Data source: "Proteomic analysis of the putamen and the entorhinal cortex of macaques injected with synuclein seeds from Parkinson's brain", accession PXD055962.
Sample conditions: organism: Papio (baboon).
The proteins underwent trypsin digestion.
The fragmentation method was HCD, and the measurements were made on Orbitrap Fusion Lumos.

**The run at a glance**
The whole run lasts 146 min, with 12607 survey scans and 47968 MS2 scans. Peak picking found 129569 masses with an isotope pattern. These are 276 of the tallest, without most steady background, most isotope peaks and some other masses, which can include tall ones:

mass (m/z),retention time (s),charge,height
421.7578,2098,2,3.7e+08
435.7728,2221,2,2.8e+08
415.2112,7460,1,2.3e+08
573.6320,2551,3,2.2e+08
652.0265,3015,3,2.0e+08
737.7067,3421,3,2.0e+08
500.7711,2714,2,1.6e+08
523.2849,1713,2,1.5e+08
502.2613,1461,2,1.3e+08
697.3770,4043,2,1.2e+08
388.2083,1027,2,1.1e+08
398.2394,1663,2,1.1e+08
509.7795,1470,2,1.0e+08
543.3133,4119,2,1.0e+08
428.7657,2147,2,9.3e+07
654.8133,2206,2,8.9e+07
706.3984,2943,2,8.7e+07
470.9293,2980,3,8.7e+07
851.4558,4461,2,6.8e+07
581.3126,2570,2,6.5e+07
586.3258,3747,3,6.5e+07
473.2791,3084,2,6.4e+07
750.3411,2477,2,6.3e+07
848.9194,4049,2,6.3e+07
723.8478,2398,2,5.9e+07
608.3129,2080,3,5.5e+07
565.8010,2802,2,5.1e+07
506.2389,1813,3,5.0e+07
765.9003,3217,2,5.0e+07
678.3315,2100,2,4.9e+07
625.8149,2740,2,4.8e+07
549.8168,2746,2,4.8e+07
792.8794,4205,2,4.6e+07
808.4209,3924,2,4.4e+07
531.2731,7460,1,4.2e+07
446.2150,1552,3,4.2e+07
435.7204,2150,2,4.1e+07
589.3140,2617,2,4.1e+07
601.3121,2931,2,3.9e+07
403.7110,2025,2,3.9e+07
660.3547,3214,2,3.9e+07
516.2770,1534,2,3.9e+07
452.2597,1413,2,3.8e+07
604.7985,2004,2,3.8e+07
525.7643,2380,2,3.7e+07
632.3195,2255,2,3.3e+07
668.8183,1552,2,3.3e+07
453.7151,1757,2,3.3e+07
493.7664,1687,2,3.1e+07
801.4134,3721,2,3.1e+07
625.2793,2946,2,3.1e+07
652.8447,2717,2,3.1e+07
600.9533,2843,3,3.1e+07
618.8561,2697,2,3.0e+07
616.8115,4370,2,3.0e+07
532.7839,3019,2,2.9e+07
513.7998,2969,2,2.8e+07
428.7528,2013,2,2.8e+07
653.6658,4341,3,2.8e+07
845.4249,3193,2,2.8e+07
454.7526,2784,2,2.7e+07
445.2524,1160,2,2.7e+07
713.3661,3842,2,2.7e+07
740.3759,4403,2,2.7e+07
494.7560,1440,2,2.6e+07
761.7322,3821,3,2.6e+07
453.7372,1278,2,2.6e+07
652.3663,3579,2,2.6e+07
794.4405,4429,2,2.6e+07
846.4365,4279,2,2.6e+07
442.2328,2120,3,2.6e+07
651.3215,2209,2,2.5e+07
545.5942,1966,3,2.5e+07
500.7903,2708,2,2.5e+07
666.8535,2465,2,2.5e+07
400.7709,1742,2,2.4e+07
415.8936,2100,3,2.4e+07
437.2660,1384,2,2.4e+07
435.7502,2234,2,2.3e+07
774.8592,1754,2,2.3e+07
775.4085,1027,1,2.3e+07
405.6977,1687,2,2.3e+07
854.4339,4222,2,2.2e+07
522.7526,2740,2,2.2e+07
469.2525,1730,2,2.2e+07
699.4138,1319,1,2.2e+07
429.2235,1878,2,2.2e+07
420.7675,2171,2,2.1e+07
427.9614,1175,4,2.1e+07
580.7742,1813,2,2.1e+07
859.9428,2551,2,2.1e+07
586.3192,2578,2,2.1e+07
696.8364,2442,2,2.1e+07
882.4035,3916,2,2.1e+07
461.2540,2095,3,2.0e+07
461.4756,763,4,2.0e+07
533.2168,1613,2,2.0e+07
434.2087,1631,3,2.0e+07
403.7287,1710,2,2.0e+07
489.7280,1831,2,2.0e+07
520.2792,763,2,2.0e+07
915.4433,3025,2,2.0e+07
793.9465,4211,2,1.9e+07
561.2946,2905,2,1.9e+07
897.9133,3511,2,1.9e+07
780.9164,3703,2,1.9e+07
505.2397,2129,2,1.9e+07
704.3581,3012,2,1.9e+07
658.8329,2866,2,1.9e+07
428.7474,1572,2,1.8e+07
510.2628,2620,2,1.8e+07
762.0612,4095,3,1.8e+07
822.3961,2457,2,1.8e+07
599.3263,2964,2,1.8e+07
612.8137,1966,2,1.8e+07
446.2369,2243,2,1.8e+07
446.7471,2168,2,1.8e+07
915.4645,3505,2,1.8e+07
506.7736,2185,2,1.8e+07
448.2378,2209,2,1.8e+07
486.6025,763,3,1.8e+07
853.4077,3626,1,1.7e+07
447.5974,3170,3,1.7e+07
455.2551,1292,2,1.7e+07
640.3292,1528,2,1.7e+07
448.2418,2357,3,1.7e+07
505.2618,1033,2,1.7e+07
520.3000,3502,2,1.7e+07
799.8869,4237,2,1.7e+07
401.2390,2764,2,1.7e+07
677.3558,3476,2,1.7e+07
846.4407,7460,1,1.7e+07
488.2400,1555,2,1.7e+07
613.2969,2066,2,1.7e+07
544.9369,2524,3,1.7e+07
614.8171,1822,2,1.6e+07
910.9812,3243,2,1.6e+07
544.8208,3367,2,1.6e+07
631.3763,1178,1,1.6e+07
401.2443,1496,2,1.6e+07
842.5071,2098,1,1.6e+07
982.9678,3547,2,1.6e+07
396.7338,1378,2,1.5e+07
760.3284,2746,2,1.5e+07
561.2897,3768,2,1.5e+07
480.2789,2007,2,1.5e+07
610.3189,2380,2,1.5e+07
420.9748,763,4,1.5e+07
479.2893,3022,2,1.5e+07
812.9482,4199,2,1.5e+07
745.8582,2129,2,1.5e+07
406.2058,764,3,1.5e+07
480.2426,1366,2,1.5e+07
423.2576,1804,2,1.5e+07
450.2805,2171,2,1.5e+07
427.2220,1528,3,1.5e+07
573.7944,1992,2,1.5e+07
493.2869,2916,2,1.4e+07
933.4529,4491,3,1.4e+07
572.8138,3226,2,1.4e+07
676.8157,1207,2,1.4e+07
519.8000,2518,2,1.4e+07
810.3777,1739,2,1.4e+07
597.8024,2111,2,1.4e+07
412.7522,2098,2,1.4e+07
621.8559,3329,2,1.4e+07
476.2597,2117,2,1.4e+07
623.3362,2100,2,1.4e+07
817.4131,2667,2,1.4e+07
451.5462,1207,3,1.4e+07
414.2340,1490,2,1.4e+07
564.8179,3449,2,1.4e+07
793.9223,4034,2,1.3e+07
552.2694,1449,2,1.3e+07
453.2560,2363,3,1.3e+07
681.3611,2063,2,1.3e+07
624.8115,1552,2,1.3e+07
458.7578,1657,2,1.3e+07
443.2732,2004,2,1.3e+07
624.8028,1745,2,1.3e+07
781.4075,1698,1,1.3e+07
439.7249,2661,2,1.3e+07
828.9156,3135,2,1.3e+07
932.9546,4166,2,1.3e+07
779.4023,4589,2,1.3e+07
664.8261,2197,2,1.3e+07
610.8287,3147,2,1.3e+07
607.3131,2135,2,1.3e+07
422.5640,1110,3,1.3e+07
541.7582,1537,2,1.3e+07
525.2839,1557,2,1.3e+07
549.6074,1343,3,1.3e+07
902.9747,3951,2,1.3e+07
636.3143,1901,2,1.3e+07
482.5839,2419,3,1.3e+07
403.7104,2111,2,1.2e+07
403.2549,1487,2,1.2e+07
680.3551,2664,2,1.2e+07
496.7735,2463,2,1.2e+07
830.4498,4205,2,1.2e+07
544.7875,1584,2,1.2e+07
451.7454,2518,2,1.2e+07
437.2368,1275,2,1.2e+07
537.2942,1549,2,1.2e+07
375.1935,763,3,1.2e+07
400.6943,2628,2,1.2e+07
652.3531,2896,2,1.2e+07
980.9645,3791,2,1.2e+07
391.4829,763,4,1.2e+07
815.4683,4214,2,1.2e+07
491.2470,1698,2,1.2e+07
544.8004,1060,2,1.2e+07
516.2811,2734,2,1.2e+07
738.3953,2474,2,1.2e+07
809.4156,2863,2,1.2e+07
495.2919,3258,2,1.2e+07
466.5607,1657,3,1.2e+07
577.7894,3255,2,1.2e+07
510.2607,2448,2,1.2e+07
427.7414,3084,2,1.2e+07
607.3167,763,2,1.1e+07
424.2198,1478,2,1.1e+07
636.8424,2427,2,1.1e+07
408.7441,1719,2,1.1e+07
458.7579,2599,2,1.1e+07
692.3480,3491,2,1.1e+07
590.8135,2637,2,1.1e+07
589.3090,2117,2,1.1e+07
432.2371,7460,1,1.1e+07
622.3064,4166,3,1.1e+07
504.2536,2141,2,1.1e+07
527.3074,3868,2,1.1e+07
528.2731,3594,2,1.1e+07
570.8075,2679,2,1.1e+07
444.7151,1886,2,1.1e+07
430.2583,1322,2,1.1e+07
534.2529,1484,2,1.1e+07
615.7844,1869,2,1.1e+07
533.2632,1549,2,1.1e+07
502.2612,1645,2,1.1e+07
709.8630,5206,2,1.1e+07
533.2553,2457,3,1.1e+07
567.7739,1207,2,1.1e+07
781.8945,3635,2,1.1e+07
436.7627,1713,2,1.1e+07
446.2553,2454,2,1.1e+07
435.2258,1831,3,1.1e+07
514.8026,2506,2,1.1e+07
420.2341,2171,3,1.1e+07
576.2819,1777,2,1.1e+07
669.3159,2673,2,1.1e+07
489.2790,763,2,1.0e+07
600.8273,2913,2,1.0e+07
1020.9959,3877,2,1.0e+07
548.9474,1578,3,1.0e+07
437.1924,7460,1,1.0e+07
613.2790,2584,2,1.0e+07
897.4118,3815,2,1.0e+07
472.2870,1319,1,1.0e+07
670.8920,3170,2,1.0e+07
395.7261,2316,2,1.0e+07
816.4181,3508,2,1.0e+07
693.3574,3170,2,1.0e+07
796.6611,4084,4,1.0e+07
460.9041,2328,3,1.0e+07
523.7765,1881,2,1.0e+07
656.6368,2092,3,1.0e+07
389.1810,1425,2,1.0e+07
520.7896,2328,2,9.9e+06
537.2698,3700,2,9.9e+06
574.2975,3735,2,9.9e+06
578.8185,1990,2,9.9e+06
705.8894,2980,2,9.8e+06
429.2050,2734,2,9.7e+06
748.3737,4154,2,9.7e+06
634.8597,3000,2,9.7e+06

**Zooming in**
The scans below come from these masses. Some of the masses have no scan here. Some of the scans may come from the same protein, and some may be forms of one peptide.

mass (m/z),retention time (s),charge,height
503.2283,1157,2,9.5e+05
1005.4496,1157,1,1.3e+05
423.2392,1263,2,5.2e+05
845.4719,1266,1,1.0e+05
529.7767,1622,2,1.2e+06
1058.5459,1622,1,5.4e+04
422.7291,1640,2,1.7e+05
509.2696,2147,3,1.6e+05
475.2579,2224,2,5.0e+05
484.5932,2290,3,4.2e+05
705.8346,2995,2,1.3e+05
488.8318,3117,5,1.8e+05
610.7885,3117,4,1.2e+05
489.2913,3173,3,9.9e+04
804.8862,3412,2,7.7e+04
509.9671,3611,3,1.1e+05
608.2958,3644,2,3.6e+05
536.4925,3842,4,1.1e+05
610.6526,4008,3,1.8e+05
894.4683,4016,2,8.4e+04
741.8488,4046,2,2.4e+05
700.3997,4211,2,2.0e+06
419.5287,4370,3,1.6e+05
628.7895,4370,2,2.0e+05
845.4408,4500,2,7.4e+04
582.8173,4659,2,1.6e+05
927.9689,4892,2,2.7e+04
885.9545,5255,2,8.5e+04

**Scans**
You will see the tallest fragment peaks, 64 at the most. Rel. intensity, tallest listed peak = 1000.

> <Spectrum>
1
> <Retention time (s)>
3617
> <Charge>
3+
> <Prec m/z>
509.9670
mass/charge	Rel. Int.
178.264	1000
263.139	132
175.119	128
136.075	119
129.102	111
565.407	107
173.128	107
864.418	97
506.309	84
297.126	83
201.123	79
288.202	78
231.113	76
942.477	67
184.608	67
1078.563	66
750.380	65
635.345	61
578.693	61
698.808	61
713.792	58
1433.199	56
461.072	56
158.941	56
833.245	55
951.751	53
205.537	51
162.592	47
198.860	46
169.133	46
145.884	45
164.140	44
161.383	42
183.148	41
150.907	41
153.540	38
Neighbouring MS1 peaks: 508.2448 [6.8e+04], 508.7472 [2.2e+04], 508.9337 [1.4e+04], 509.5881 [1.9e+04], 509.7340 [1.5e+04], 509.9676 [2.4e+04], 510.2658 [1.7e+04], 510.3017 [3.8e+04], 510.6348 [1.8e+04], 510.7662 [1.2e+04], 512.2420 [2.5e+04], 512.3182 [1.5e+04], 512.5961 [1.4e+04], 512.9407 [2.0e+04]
Sequence: KLLPLVNDEAFIR
Confidence: very strong, 99%
Close rivals: nothing close
Annotation:
175.119  y1
288.202  y2
506.309  y4
635.345  y5
750.380  y6
864.418  y7
565.407  b5
169.133  b3-H2O++

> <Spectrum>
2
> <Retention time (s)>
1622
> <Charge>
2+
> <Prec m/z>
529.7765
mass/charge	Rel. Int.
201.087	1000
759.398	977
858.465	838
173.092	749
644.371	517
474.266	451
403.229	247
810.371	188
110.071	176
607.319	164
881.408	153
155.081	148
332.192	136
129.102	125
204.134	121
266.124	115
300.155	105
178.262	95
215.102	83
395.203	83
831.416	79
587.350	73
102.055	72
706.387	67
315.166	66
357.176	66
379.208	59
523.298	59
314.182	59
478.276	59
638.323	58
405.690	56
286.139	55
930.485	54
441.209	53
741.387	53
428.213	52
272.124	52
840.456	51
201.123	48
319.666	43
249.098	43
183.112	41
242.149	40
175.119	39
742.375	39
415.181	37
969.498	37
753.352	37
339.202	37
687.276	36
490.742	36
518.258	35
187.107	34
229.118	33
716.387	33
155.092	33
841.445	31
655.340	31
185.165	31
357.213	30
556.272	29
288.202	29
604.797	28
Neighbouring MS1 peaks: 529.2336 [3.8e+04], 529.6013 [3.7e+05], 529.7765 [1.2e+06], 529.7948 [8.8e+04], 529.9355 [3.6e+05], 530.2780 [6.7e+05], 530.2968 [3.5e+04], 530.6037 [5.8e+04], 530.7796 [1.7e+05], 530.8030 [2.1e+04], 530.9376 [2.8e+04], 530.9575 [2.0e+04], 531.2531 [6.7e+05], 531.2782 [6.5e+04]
Sequence: QVDEELLGR
Confidence: strong, 90%
Close rivals: nothing close
Annotation:
175.119  y1
587.350  y5
716.387  y6
831.416  y7
930.485  y8
315.166  a3
102.055  imm(E)

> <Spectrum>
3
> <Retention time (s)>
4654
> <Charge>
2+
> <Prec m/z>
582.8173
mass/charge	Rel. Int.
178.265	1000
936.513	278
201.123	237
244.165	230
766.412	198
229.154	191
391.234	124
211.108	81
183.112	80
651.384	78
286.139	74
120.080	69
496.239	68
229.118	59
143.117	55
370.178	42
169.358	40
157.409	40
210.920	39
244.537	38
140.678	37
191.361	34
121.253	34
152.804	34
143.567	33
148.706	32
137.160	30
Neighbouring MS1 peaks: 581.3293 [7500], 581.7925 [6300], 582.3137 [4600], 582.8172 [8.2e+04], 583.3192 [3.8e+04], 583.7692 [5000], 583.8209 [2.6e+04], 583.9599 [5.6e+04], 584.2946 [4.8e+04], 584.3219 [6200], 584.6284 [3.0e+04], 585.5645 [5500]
Sequence: EVGLDLFFPK
Confidence: very strong, 99%
Close rivals: nothing close
Annotation:
244.165  y2
391.234  y3
651.384  y5
766.412  y6
936.513  y8
229.118  b2
286.139  b3
211.108  b2-H2O
496.239  b5-H2O
201.123  a2
120.080  imm(F)

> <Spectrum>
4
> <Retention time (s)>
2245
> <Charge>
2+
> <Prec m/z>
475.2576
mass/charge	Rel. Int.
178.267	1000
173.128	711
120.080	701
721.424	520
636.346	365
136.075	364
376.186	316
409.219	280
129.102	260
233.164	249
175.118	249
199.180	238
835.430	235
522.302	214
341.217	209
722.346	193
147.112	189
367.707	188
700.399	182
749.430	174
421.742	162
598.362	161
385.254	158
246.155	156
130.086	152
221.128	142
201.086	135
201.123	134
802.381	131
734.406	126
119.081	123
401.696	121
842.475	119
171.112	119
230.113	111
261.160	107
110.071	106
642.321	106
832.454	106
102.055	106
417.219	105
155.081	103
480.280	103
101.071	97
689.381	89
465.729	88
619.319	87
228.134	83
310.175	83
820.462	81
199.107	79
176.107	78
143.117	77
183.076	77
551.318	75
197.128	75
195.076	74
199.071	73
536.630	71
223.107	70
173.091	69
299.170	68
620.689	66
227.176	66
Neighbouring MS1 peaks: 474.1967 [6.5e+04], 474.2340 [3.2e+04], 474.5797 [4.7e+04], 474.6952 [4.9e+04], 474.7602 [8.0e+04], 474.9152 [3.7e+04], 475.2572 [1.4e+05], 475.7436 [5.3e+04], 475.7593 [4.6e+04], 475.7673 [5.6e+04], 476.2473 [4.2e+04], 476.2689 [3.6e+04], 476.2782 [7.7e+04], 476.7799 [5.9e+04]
Sequence: EALNIYAR
Confidence: very strong, 99%
Close rivals: nothing close
Annotation:
175.118  y1
246.155  y2
409.219  y3
522.302  y4
636.346  y5
749.430  y6
820.462  y7
201.086  b2
619.319  y5-NH3
183.076  b2-H2O
102.055  a1
173.091  a2
299.170  int ALN
341.217  int LNI
136.075  imm(Y)

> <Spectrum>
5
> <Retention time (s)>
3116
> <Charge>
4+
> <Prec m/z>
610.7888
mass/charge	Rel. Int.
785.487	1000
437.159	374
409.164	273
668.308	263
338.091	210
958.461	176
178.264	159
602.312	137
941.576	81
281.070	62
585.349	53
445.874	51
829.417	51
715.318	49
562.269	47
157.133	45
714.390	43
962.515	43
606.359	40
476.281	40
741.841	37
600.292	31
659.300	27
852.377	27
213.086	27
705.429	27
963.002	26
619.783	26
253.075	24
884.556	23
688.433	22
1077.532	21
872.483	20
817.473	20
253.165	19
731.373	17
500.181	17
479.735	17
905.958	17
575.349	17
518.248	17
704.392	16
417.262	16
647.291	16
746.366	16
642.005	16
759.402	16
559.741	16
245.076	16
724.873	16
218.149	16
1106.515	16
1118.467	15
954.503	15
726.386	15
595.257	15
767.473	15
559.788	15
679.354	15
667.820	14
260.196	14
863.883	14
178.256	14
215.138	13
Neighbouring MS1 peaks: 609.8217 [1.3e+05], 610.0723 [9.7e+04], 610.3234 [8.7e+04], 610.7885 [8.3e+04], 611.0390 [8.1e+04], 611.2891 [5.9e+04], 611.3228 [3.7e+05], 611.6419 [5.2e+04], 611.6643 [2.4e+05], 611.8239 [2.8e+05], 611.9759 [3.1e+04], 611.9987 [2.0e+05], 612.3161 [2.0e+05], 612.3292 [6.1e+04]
Sequence: LRFPAEDEFPDLSAHN[Deamidated]NHMAK
Confidence: strong, 90%
Close rivals: LRFPAEDEFPDLSAHNN[Deamidated]HMAK (very weak, 5%)
Annotation, taking the likeliest candidate:
218.149  y2
600.292  y5
715.318  y6
852.377  y7
562.269  y10++
619.783  y11++
668.308  y12++
445.874  y12+++
741.841  y13++
863.883  y15++
417.262  b3
585.349  b5
714.390  b6
829.417  b7
958.461  b8
479.735  b8++
253.165  b2-NH3

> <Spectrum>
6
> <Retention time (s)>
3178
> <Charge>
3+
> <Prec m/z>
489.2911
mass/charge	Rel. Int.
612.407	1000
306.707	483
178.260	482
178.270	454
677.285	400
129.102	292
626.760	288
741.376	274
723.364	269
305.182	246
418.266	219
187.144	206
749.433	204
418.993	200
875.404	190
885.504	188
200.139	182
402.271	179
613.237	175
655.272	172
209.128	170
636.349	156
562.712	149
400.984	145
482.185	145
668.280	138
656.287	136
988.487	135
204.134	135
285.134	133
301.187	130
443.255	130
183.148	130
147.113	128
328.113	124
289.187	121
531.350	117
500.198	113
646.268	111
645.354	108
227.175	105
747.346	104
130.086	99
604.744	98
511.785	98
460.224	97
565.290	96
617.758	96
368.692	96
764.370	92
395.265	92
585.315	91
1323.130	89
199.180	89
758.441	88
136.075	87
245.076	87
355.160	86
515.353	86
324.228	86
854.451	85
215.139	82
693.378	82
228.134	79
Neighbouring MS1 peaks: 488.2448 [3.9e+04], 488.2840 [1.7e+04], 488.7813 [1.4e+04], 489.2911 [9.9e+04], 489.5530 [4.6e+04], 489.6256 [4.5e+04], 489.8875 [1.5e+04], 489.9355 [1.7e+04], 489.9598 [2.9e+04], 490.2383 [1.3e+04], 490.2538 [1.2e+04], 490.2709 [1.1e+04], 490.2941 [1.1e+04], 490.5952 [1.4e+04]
Sequence: LKPDDATIPLLAAK
Confidence: strong, 90%
Close rivals: nothing close
Annotation:
147.113  y1
289.187  y3
402.271  y4
515.353  y5
612.407  y6
306.707  y6++
741.376  b7
129.102  y1-H2O
130.086  y1-NH3
200.139  y2-H2O
723.364  b7-H2O
324.228  int IPL
328.113  int PDD
395.265  int PLLA
500.198  int PDDAT

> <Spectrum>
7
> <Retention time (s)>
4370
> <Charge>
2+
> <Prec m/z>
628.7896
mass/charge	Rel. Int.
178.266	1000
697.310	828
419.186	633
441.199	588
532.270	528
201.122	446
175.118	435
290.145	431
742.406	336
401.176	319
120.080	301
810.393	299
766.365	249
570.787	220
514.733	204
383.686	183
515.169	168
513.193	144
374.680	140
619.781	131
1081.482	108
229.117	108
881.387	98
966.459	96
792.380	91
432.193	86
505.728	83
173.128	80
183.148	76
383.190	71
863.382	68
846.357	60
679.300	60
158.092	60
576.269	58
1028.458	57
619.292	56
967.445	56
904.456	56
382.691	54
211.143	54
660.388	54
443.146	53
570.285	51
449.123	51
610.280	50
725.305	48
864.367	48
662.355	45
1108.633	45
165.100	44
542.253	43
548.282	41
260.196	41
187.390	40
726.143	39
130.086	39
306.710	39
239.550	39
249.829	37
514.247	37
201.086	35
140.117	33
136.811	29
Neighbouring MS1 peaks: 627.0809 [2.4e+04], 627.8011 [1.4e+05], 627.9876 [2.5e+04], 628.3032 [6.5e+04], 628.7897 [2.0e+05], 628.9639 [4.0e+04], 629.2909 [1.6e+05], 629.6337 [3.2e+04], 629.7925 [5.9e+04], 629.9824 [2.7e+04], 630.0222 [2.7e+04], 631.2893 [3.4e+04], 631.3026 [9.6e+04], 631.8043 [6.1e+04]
Sequence: DLFDPIIEDR with an aluminium ion in place of three protons (+23.958 Da) (unlocalised)
Confidence: strong, 90%
Close rivals: nothing close
Annotation:
175.118  y1
290.145  y2
419.186  y3
532.270  y4
742.406  y6
881.387  y7
441.199  y7++
1028.458  y8
514.733  y8++
229.117  b2
515.169  b4
725.305  b6
158.092  y1-NH3
401.176  y3-H2O
863.382  y7-H2O
864.367  y7-NH3
432.193  y7-H2O++
505.728  y8-H2O++
201.122  a2
697.310  a6
619.781  precursor-H2O++
183.148  int PI-CO
211.143  int PI
120.080  imm(F)

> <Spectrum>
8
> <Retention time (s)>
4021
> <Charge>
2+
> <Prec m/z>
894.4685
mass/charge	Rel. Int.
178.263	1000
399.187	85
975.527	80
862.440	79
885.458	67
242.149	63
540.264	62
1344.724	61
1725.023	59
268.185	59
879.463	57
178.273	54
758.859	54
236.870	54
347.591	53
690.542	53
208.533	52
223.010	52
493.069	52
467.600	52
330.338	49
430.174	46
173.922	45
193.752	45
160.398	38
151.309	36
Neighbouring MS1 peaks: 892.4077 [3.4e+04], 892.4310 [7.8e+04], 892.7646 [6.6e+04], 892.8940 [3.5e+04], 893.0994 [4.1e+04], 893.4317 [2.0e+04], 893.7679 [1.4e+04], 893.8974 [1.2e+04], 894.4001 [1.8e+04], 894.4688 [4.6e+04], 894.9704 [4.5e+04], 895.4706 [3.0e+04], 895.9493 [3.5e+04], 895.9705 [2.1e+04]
Sequence: QTDVLQQLSIQMANAK
Confidence: weak, 60%
Close rivals: other (weak, 40%)
Annotation:
862.440  y8
975.527  y9
1344.724  y12
540.264  b5-NH3
885.458  precursor-H2O++

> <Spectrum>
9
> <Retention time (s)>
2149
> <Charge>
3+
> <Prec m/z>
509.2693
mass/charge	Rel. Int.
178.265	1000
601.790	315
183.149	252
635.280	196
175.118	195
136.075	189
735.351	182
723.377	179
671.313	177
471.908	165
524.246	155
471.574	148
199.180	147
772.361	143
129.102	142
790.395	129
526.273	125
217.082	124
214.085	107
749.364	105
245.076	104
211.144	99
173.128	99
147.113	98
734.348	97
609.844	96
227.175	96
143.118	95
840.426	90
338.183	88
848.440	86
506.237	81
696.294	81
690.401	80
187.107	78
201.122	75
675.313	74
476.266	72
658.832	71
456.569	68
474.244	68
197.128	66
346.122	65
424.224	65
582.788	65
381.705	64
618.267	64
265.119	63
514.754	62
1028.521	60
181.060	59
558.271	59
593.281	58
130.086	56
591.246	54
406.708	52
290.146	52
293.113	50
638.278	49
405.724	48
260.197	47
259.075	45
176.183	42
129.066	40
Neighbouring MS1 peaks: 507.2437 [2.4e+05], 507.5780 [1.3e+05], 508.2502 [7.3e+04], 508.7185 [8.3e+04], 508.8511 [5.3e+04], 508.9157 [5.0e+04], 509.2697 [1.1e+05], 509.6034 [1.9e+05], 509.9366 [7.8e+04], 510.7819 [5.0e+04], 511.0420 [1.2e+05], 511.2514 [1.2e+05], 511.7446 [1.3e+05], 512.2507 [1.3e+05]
Sequence: LPISSSTSNLHVDR
Confidence: very strong, 99%
Close rivals: nothing close
Annotation:
175.118  y1
290.146  y2
526.273  y4
840.426  y7
1028.521  y9
514.754  y9++
558.271  y10++
601.790  y11++
471.574  y13+++
211.144  b2
593.281  y11-NH3++
183.149  a2
471.908  y13+++ isotope
Likely co-fragmented peptide: VKEGM[Oxidation]NIVEAMER, 3+, precursor 507.92. Ions: y4 506.237, y5 635.280, b6 675.313, y6 734.348

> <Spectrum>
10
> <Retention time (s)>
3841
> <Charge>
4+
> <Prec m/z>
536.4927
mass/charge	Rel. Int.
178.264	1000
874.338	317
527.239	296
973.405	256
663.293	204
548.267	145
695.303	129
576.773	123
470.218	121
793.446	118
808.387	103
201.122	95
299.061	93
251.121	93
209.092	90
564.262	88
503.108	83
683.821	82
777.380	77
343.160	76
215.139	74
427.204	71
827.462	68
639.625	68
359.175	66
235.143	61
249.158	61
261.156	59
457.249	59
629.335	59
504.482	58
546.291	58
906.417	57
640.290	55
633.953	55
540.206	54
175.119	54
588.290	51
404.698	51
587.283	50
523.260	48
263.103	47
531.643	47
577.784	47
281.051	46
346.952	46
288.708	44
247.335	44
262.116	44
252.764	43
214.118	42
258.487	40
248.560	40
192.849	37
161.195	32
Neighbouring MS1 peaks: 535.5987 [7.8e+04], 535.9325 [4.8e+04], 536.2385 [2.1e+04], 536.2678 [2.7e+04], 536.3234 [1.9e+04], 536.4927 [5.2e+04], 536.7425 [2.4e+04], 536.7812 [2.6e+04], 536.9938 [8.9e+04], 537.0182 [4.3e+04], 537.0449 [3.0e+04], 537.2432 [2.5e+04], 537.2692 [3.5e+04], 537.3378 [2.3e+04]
Sequence: EPDC[Carbamidomethyl]FKDVVNMLMHHDR
Confidence: very strong, 99%
Close rivals: nothing close
Annotation:
175.119  y1
427.204  y3
564.262  y4
695.303  y5
808.387  y6
404.698  y6++
470.218  y7++
527.239  y8++
576.773  y9++
683.821  y11++
639.625  y15+++
209.092  b2-H2O
874.338  b7-H2O
973.405  b8-H2O
359.175  int NML

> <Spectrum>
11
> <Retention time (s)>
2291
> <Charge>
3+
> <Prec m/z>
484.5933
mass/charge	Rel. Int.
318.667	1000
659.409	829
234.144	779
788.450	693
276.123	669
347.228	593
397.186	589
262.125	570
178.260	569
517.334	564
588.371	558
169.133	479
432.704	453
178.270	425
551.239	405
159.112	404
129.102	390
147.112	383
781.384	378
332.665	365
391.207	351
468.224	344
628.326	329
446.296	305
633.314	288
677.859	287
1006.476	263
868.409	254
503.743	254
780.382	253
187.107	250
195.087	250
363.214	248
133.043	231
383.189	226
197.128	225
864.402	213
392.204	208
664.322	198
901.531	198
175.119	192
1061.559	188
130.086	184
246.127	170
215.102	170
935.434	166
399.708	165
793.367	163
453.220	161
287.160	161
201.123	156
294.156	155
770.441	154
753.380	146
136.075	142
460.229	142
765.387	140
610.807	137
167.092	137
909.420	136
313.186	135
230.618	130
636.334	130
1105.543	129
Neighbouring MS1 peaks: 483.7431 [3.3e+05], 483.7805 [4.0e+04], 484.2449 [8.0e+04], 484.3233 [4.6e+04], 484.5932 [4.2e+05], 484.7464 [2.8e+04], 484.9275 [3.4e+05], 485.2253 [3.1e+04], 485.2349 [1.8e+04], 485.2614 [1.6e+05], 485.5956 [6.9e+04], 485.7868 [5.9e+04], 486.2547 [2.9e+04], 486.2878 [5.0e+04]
Sequence: not identified

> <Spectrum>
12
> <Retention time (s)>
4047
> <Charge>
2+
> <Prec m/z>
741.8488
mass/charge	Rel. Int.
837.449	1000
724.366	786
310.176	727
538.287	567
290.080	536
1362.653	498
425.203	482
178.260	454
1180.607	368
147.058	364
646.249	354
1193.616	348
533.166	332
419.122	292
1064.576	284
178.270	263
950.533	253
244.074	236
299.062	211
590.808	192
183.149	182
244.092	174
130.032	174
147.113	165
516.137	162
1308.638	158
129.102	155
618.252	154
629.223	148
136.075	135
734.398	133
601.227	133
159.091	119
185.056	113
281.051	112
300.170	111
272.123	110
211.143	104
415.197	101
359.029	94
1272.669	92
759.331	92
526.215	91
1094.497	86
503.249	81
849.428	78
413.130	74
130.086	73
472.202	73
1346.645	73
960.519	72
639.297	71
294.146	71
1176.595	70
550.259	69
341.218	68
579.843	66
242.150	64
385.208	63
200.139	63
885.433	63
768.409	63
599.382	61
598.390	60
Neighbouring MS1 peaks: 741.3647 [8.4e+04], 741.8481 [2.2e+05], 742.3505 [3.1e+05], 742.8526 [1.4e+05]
Sequence: C[Carbamidomethyl]ENEKEMKSSIK
Confidence: moderate, 75%
Close rivals: C[Carbamidomethyl]EENKEMKSSIK (very weak, 15%)
Annotation, taking the likeliest candidate:
147.113  y1
950.533  y8
1193.616  y10
290.080  b2
533.166  b4
129.102  y1-H2O
130.086  y1-NH3
1176.595  y10-NH3
516.137  b4-NH3
Likely co-fragmented peptide: VDGAEWGVDLPSVEAQLGSHR, 3+, precursor 741.36. Ions: b3 272.123, b5 472.202, y7 768.409, y11 1180.607

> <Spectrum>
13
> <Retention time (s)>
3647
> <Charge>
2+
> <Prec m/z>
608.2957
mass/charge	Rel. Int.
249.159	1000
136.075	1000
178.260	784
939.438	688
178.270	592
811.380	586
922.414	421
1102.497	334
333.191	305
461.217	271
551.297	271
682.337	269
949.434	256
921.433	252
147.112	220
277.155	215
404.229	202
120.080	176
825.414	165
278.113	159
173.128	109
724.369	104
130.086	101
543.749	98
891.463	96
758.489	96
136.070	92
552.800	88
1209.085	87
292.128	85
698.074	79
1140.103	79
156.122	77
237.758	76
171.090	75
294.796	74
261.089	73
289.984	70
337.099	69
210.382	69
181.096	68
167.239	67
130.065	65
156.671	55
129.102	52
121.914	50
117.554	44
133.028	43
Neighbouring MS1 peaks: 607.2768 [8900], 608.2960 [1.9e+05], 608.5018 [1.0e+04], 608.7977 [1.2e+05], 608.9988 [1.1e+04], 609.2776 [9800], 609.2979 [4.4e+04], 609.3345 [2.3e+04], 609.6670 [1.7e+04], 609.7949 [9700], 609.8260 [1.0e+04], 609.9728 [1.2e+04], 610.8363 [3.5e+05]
Sequence: LYQEMFAWK
Confidence: very strong, 99%
Close rivals: nothing close
Annotation:
147.112  y1
333.191  y2
404.229  y3
551.297  y4
682.337  y5
811.380  y6
939.438  y7
1102.497  y8
277.155  b2
129.102  y1-H2O
130.086  y1-NH3
921.433  y7-H2O
922.414  y7-NH3
461.217  y7-H2O++
249.159  a2
261.089  int EM
292.128  int YQ
120.080  imm(F)
136.075  imm(Y)

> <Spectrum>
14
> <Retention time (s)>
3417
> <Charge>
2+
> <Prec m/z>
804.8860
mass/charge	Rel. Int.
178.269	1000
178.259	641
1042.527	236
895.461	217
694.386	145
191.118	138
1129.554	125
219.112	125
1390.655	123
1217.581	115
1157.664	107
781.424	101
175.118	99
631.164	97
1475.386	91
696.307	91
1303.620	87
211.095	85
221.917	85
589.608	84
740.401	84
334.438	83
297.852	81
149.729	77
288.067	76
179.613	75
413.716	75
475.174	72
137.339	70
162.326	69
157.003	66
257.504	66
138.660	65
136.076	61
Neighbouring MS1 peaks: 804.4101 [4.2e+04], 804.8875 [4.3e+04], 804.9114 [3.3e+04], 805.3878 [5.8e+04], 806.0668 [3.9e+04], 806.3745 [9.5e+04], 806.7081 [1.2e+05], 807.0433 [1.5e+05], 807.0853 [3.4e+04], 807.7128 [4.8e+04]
Sequence: AFSSSSFNSSAFLTR
Confidence: very strong, 99%
Close rivals: nothing close
Annotation:
175.118  y1
694.386  y6
781.424  y7
895.461  y8
1042.527  y9
1129.554  y10
1303.620  y12
1390.655  y13
219.112  b2
191.118  a2

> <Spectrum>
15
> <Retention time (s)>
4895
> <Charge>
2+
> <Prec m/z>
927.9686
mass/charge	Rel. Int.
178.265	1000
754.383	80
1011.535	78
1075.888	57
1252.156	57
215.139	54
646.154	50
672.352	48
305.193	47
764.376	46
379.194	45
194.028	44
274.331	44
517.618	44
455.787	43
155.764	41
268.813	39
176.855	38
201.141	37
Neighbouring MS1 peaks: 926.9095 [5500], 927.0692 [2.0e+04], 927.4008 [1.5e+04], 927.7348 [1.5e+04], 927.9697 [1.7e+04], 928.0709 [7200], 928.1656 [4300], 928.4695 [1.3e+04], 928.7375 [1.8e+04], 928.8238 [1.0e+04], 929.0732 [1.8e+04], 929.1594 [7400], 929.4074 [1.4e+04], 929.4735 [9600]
Sequence: TTADSAPSLPLEGITEGPV
Confidence: weak, 60%
Close rivals: other (weak, 40%)
Annotation:
215.139  y2
672.352  y7
1011.535  y10

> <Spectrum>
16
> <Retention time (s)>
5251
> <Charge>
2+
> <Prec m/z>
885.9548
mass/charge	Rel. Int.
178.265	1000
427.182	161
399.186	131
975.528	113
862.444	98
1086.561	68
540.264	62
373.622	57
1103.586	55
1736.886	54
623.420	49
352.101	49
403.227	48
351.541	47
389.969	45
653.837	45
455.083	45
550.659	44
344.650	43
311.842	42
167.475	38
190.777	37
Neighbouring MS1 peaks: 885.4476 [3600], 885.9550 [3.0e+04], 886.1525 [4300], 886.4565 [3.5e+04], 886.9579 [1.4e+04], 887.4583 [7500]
Sequence: [Gln->pyro-Glu]-QTDVLQQLSIQMANAK
Confidence: strong, 90%
Close rivals: nothing close
Annotation:
403.227  y4
862.444  y8
975.528  y9
1103.586  y10
427.182  b4
540.264  b5
1086.561  y10-NH3
399.186  a4

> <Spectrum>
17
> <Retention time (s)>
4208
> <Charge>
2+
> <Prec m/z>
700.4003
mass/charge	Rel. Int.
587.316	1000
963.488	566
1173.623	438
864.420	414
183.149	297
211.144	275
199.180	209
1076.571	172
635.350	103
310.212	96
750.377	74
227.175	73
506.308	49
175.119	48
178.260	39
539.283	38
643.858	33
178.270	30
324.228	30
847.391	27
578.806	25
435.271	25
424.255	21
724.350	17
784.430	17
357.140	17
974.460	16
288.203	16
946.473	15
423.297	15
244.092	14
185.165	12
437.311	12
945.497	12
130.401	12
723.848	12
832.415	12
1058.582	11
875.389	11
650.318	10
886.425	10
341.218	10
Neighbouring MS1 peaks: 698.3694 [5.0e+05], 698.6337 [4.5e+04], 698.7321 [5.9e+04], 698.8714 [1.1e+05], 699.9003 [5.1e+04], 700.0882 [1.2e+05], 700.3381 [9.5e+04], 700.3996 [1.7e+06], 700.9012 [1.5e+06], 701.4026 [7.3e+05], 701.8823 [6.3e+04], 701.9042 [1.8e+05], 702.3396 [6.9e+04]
Against scan 1, this peptide measures about 128.09 Da lighter. The peaks in common include scan 1's y1, y2, y4, y5, y6 and y7. Moved by the same mass: scan 1's b5 to 437.311 (b4 here).
Sequence: LLPLVNDEAFIR
Confidence: very strong, 99%
Close rivals: nothing close
Annotation:
175.119  y1
288.203  y2
435.271  y3
506.308  y4
635.350  y5
750.377  y6
864.420  y7
963.488  y8
1076.571  y9
1173.623  y10
587.316  y10++
643.858  y11++
227.175  b2
324.228  b3
437.311  b4
847.391  y7-NH3
578.806  y10-NH3++
199.180  a2
183.149  int LP-CO
211.144  int LP
310.212  int PLV
423.297  int LPLV
424.255  int PLVN
539.283  int PLVND
Likely co-fragmented peptide: NLLLLGATAIEDR, 2+, precursor 699.90. Ions: b3 341.218, y8 832.415, y9 945.497, y10 1058.582

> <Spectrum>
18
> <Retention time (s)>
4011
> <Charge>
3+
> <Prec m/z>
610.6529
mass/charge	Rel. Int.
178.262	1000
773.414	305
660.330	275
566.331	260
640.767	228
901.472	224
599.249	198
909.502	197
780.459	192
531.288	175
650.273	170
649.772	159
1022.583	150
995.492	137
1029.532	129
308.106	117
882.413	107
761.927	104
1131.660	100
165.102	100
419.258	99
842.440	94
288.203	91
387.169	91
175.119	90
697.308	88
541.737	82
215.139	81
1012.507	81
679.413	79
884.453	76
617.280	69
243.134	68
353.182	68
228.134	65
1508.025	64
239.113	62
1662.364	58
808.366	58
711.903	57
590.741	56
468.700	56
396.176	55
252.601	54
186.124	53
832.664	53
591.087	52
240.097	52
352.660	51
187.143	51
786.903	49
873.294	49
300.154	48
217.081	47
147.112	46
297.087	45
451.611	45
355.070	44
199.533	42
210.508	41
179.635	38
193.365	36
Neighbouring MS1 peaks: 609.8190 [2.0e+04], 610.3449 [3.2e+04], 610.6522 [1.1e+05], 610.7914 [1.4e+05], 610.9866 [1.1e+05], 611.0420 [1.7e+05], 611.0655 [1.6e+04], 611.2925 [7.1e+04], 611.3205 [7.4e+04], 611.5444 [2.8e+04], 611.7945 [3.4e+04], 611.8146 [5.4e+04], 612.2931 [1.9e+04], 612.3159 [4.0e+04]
Sequence: FC[Carbamidomethyl]TGLTQIETLFK[Carbamidomethyl]SK
Confidence: moderate, 70%
Close rivals: other (very weak, 30%)
Annotation:
147.112  y1
419.258  y3
566.331  y4
679.413  y5
780.459  y6
909.502  y7
1022.583  y8
761.927  y13++
308.106  b2
808.366  b7

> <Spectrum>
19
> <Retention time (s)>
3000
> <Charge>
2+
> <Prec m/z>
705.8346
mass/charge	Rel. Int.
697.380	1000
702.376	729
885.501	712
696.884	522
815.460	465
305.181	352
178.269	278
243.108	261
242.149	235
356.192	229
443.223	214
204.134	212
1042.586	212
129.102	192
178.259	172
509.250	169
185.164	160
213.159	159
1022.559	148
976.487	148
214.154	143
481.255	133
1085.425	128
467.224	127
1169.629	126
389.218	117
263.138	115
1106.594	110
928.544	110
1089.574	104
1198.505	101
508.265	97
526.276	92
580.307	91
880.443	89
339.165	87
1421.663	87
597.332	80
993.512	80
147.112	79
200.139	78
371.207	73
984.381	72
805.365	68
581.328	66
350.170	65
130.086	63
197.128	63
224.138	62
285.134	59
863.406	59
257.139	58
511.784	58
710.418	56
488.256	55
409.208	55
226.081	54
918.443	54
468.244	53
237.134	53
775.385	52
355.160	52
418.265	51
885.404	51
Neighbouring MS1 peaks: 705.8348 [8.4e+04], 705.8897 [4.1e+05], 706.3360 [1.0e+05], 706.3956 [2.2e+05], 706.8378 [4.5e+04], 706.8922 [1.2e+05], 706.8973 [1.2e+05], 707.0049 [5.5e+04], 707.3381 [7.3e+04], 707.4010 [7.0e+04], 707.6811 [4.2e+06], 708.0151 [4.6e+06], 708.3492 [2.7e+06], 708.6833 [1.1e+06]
Sequence: VLLTSDDEEKDF
Confidence: strong, 90%
Close rivals: nothing close
Annotation:
409.208  y3
984.381  y8
1085.425  y9
1198.505  y10
213.159  b2
185.164  a2
Likely co-fragmented peptide: QLFHPEQLITGK, 2+, precursor 705.89. Ions: y1 147.112, y2 204.134, b2 242.149, y3 305.181, b3 389.218, y4 418.265, b4 526.276, y8 885.501, b8 993.512, y9 1022.559, b9 1106.594, y10 1169.629

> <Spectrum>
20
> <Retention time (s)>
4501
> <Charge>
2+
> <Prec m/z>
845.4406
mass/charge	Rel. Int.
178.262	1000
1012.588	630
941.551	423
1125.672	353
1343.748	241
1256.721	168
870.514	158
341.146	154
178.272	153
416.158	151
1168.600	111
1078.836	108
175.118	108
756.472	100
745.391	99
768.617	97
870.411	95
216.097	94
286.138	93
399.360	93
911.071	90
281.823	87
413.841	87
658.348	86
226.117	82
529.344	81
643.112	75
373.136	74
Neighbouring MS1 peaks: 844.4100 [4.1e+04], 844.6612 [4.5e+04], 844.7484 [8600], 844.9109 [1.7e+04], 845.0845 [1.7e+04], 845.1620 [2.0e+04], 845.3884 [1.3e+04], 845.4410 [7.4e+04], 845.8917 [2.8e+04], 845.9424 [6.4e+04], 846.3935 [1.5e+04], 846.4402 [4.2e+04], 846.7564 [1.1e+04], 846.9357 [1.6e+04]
Sequence: NTMSMLAANNLLAGLR
Confidence: very strong, 99%
Close rivals: nothing close
Annotation:
175.118  y1
529.344  y5
756.472  y7
870.514  y8
941.551  y9
1012.588  y10
1125.672  y11
1256.721  y12
1343.748  y13
216.097  b2
416.158  b4-H2O

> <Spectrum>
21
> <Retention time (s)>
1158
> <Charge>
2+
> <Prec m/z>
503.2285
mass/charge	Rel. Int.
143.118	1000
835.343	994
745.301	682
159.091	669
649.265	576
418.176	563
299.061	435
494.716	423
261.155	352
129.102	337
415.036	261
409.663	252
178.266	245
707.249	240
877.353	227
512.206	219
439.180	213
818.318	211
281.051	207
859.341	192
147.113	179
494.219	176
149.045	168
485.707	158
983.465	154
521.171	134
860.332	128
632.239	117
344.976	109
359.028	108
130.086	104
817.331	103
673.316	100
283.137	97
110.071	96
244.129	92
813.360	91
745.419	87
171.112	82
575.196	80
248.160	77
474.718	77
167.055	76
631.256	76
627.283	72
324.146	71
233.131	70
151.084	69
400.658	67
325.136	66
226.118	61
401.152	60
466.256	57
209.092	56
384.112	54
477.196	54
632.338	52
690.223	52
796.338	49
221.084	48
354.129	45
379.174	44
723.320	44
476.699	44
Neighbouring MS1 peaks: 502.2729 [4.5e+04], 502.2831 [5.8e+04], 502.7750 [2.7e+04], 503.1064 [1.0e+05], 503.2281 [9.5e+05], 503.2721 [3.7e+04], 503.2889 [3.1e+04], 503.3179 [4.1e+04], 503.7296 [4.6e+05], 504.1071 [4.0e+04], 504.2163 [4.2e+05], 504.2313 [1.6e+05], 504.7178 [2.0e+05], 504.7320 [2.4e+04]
Sequence: GIWHNDNK + a sodium ion in place of a proton (+21.982 Da) (site open)
Confidence: strong, 90%
Close rivals: nothing close
Annotation:
147.113  y1
261.155  y2
512.206  y4
649.265  y5
325.136  y5++
835.343  y6
418.176  y6++
474.718  y7++
171.112  b2
745.301  b6
859.341  b7
129.102  y1-H2O
130.086  y1-NH3
244.129  y2-NH3
631.256  y5-H2O
632.239  y5-NH3
817.331  y6-H2O
818.318  y6-NH3
409.663  y6-NH3++
143.118  a2
494.219  precursor-H2O++
494.716  precursor-NH3++
324.146  int WH
575.196  int WHND[Cation:Na]
110.071  imm(H)
159.091  imm(W)

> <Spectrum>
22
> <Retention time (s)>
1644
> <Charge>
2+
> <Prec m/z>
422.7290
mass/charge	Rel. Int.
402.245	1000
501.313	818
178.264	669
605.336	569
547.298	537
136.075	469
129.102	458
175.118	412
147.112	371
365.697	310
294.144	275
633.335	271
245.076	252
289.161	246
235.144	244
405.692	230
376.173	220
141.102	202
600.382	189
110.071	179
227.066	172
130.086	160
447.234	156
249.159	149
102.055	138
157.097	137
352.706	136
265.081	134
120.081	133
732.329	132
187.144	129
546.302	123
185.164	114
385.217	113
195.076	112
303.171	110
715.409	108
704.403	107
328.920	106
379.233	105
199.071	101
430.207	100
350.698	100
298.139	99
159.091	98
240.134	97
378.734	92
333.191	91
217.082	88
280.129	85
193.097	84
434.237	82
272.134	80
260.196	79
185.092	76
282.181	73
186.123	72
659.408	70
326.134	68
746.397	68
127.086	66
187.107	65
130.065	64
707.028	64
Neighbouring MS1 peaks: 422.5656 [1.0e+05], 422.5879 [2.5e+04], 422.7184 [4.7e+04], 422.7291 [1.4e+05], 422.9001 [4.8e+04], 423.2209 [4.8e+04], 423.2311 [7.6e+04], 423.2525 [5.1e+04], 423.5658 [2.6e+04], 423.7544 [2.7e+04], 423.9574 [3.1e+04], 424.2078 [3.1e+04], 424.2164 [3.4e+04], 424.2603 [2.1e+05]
Sequence: EDVVLNR
Confidence: very strong, 99%
Close rivals: nothing close
Annotation:
175.118  y1
289.161  y2
402.245  y3
501.313  y4
600.382  y5
715.409  y6
245.076  b2
272.134  y2-NH3
385.217  y3-NH3
227.066  b2-H2O
326.134  b3-H2O
102.055  a1
217.082  a2

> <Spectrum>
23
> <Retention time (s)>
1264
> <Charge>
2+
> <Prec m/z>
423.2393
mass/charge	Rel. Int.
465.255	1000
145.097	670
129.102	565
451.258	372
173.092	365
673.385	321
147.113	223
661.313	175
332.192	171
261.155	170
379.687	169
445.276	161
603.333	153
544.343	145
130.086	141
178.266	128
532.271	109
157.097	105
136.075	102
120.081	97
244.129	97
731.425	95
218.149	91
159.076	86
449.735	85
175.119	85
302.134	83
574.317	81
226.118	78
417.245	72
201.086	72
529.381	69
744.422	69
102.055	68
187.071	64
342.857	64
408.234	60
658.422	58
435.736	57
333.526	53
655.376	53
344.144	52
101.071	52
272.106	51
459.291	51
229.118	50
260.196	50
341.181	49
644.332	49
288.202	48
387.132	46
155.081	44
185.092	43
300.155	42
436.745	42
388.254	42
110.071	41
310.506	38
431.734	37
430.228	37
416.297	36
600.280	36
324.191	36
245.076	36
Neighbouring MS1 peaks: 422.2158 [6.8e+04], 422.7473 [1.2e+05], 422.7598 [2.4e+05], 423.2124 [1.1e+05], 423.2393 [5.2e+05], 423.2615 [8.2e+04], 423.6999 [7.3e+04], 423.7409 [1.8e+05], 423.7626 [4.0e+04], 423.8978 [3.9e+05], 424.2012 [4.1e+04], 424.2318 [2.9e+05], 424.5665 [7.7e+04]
Sequence: TAEVLANK
Confidence: very strong, 99%
Close rivals: nothing close
Annotation:
147.113  y1
261.155  y2
332.192  y3
445.276  y4
544.343  y5
673.385  y6
744.422  y7
173.092  b2
302.134  b3
129.102  y1-H2O
130.086  y1-NH3
244.129  y2-NH3
655.376  y6-H2O
155.081  b2-H2O
145.097  a2
300.155  int AEV
102.055  imm(E)

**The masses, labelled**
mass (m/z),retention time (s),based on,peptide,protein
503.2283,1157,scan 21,"GIWHNDNK, carrying a sodium ion in place of a proton (+21.982 Da) at an undetermined site",CKB
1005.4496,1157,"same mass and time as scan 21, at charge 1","GIWHNDNK plus a sodium ion in place of a proton (+21.982 Da), site not determined",CKB
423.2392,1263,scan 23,TAEVLANK,DYNC1H1
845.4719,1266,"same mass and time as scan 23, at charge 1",TAEVLANK,DYNC1H1
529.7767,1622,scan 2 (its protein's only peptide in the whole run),QVDEELLGR,PATL2 (rests on one peptide)
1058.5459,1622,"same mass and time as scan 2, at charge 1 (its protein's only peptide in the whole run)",QVDEELLGR,PATL2 (rests on one peptide)
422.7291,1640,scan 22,EDVVLNR,PTK2B
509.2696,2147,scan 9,LPISSSTSNLHVDR,TTC7B
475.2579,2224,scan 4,EALNIYAR,TTC7B
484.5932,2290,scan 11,unknown,-
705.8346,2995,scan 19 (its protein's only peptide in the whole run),VLLTSDDEEKDF,SLIRP (rests on one peptide)
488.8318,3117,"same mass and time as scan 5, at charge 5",LRFPAEDEFPDLSAHN[Deamidated]NHMAK (site uncertain),CKB
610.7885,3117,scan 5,LRFPAEDEFPDLSAHN[Deamidated]NHMAK (site uncertain),CKB
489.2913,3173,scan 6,LKPDDATIPLLAAK,TTC7B
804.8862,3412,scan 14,AFSSSSFNSSAFLTR,RANGAP1
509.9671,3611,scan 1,KLLPLVNDEAFIR,PYGB
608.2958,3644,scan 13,LYQEMFAWK,DYNC1H1
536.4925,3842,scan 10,EPDC[Carbamidomethyl]FKDVVNMLMHHDR,PYGB
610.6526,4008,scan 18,FC[Carbamidomethyl]TGLTQIETLFK[Carbamidomethyl]SK (uncertain),"CKB, if the peptide is right"
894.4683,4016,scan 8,QTDVLQQLSIQMANAK (uncertain),"DYNC1H1, if the peptide is right"
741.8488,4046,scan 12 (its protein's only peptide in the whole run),C[Carbamidomethyl]ENEKEMKSSIK (uncertain),"KDM5B, if the peptide is right (rests on one peptide)"
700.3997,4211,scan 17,LLPLVNDEAFIR,PYGB
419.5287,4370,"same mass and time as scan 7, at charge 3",DLFDPIIEDR + an aluminium ion in place of three protons (+23.958 Da) (site open),CKB
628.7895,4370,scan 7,DLFDPIIEDR with an aluminium ion in place of three protons (+23.958 Da) (unlocalised),CKB
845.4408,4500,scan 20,NTMSMLAANNLLAGLR,GRHPR
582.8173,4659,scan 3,EVGLDLFFPK,PTK2B
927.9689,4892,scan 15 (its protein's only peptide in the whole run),TTADSAPSLPLEGITEGPV (uncertain),"PLPP4, if the peptide is right (rests on one peptide)"
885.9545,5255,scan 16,[Gln->pyro-Glu]-QTDVLQQLSIQMANAK,DYNC1H1

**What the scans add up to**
- Scans 1, 10 and 17: 3 peptides of Alpha-1,4 glucan phosphorylase (PYGB, A0A096NVV1, Papio anubis). These scans cover residues 521-533 and 755-771 of its 843 residues.
- Scans 3 and 22: 2 peptides of Protein-tyrosine kinase 2-beta (PTK2B, A0A2I3MDU3, Papio anubis). These scans cover residues 207-216 and 423-429 of its 1019 residues.
- Scans 4, 6 and 9: 3 peptides of Tetratricopeptide repeat protein 7B (TTC7B, A0A2I3NHH9, Papio anubis). These scans cover residues 96-103, 136-149 and 407-420 of its 824 residues.
- Scans 5, 7 and 21: 3 peptides of Creatine kinase B-type (CKB, A0A096NJY5, Papio anubis). These scans cover residues 24-44, 99-108 and 228-235 of its 393 residues. Scan 18 may belong here too.
- Scans 13, 16 and 23: 3 peptides of Cytoplasmic dynein 1 heavy chain 1 (DYNC1H1, A0A2I3M4W4, Papio anubis). These scans cover residues 982-990, 1850-1865 and 2061-2068 of its 4646 residues. Scan 8 may belong here too.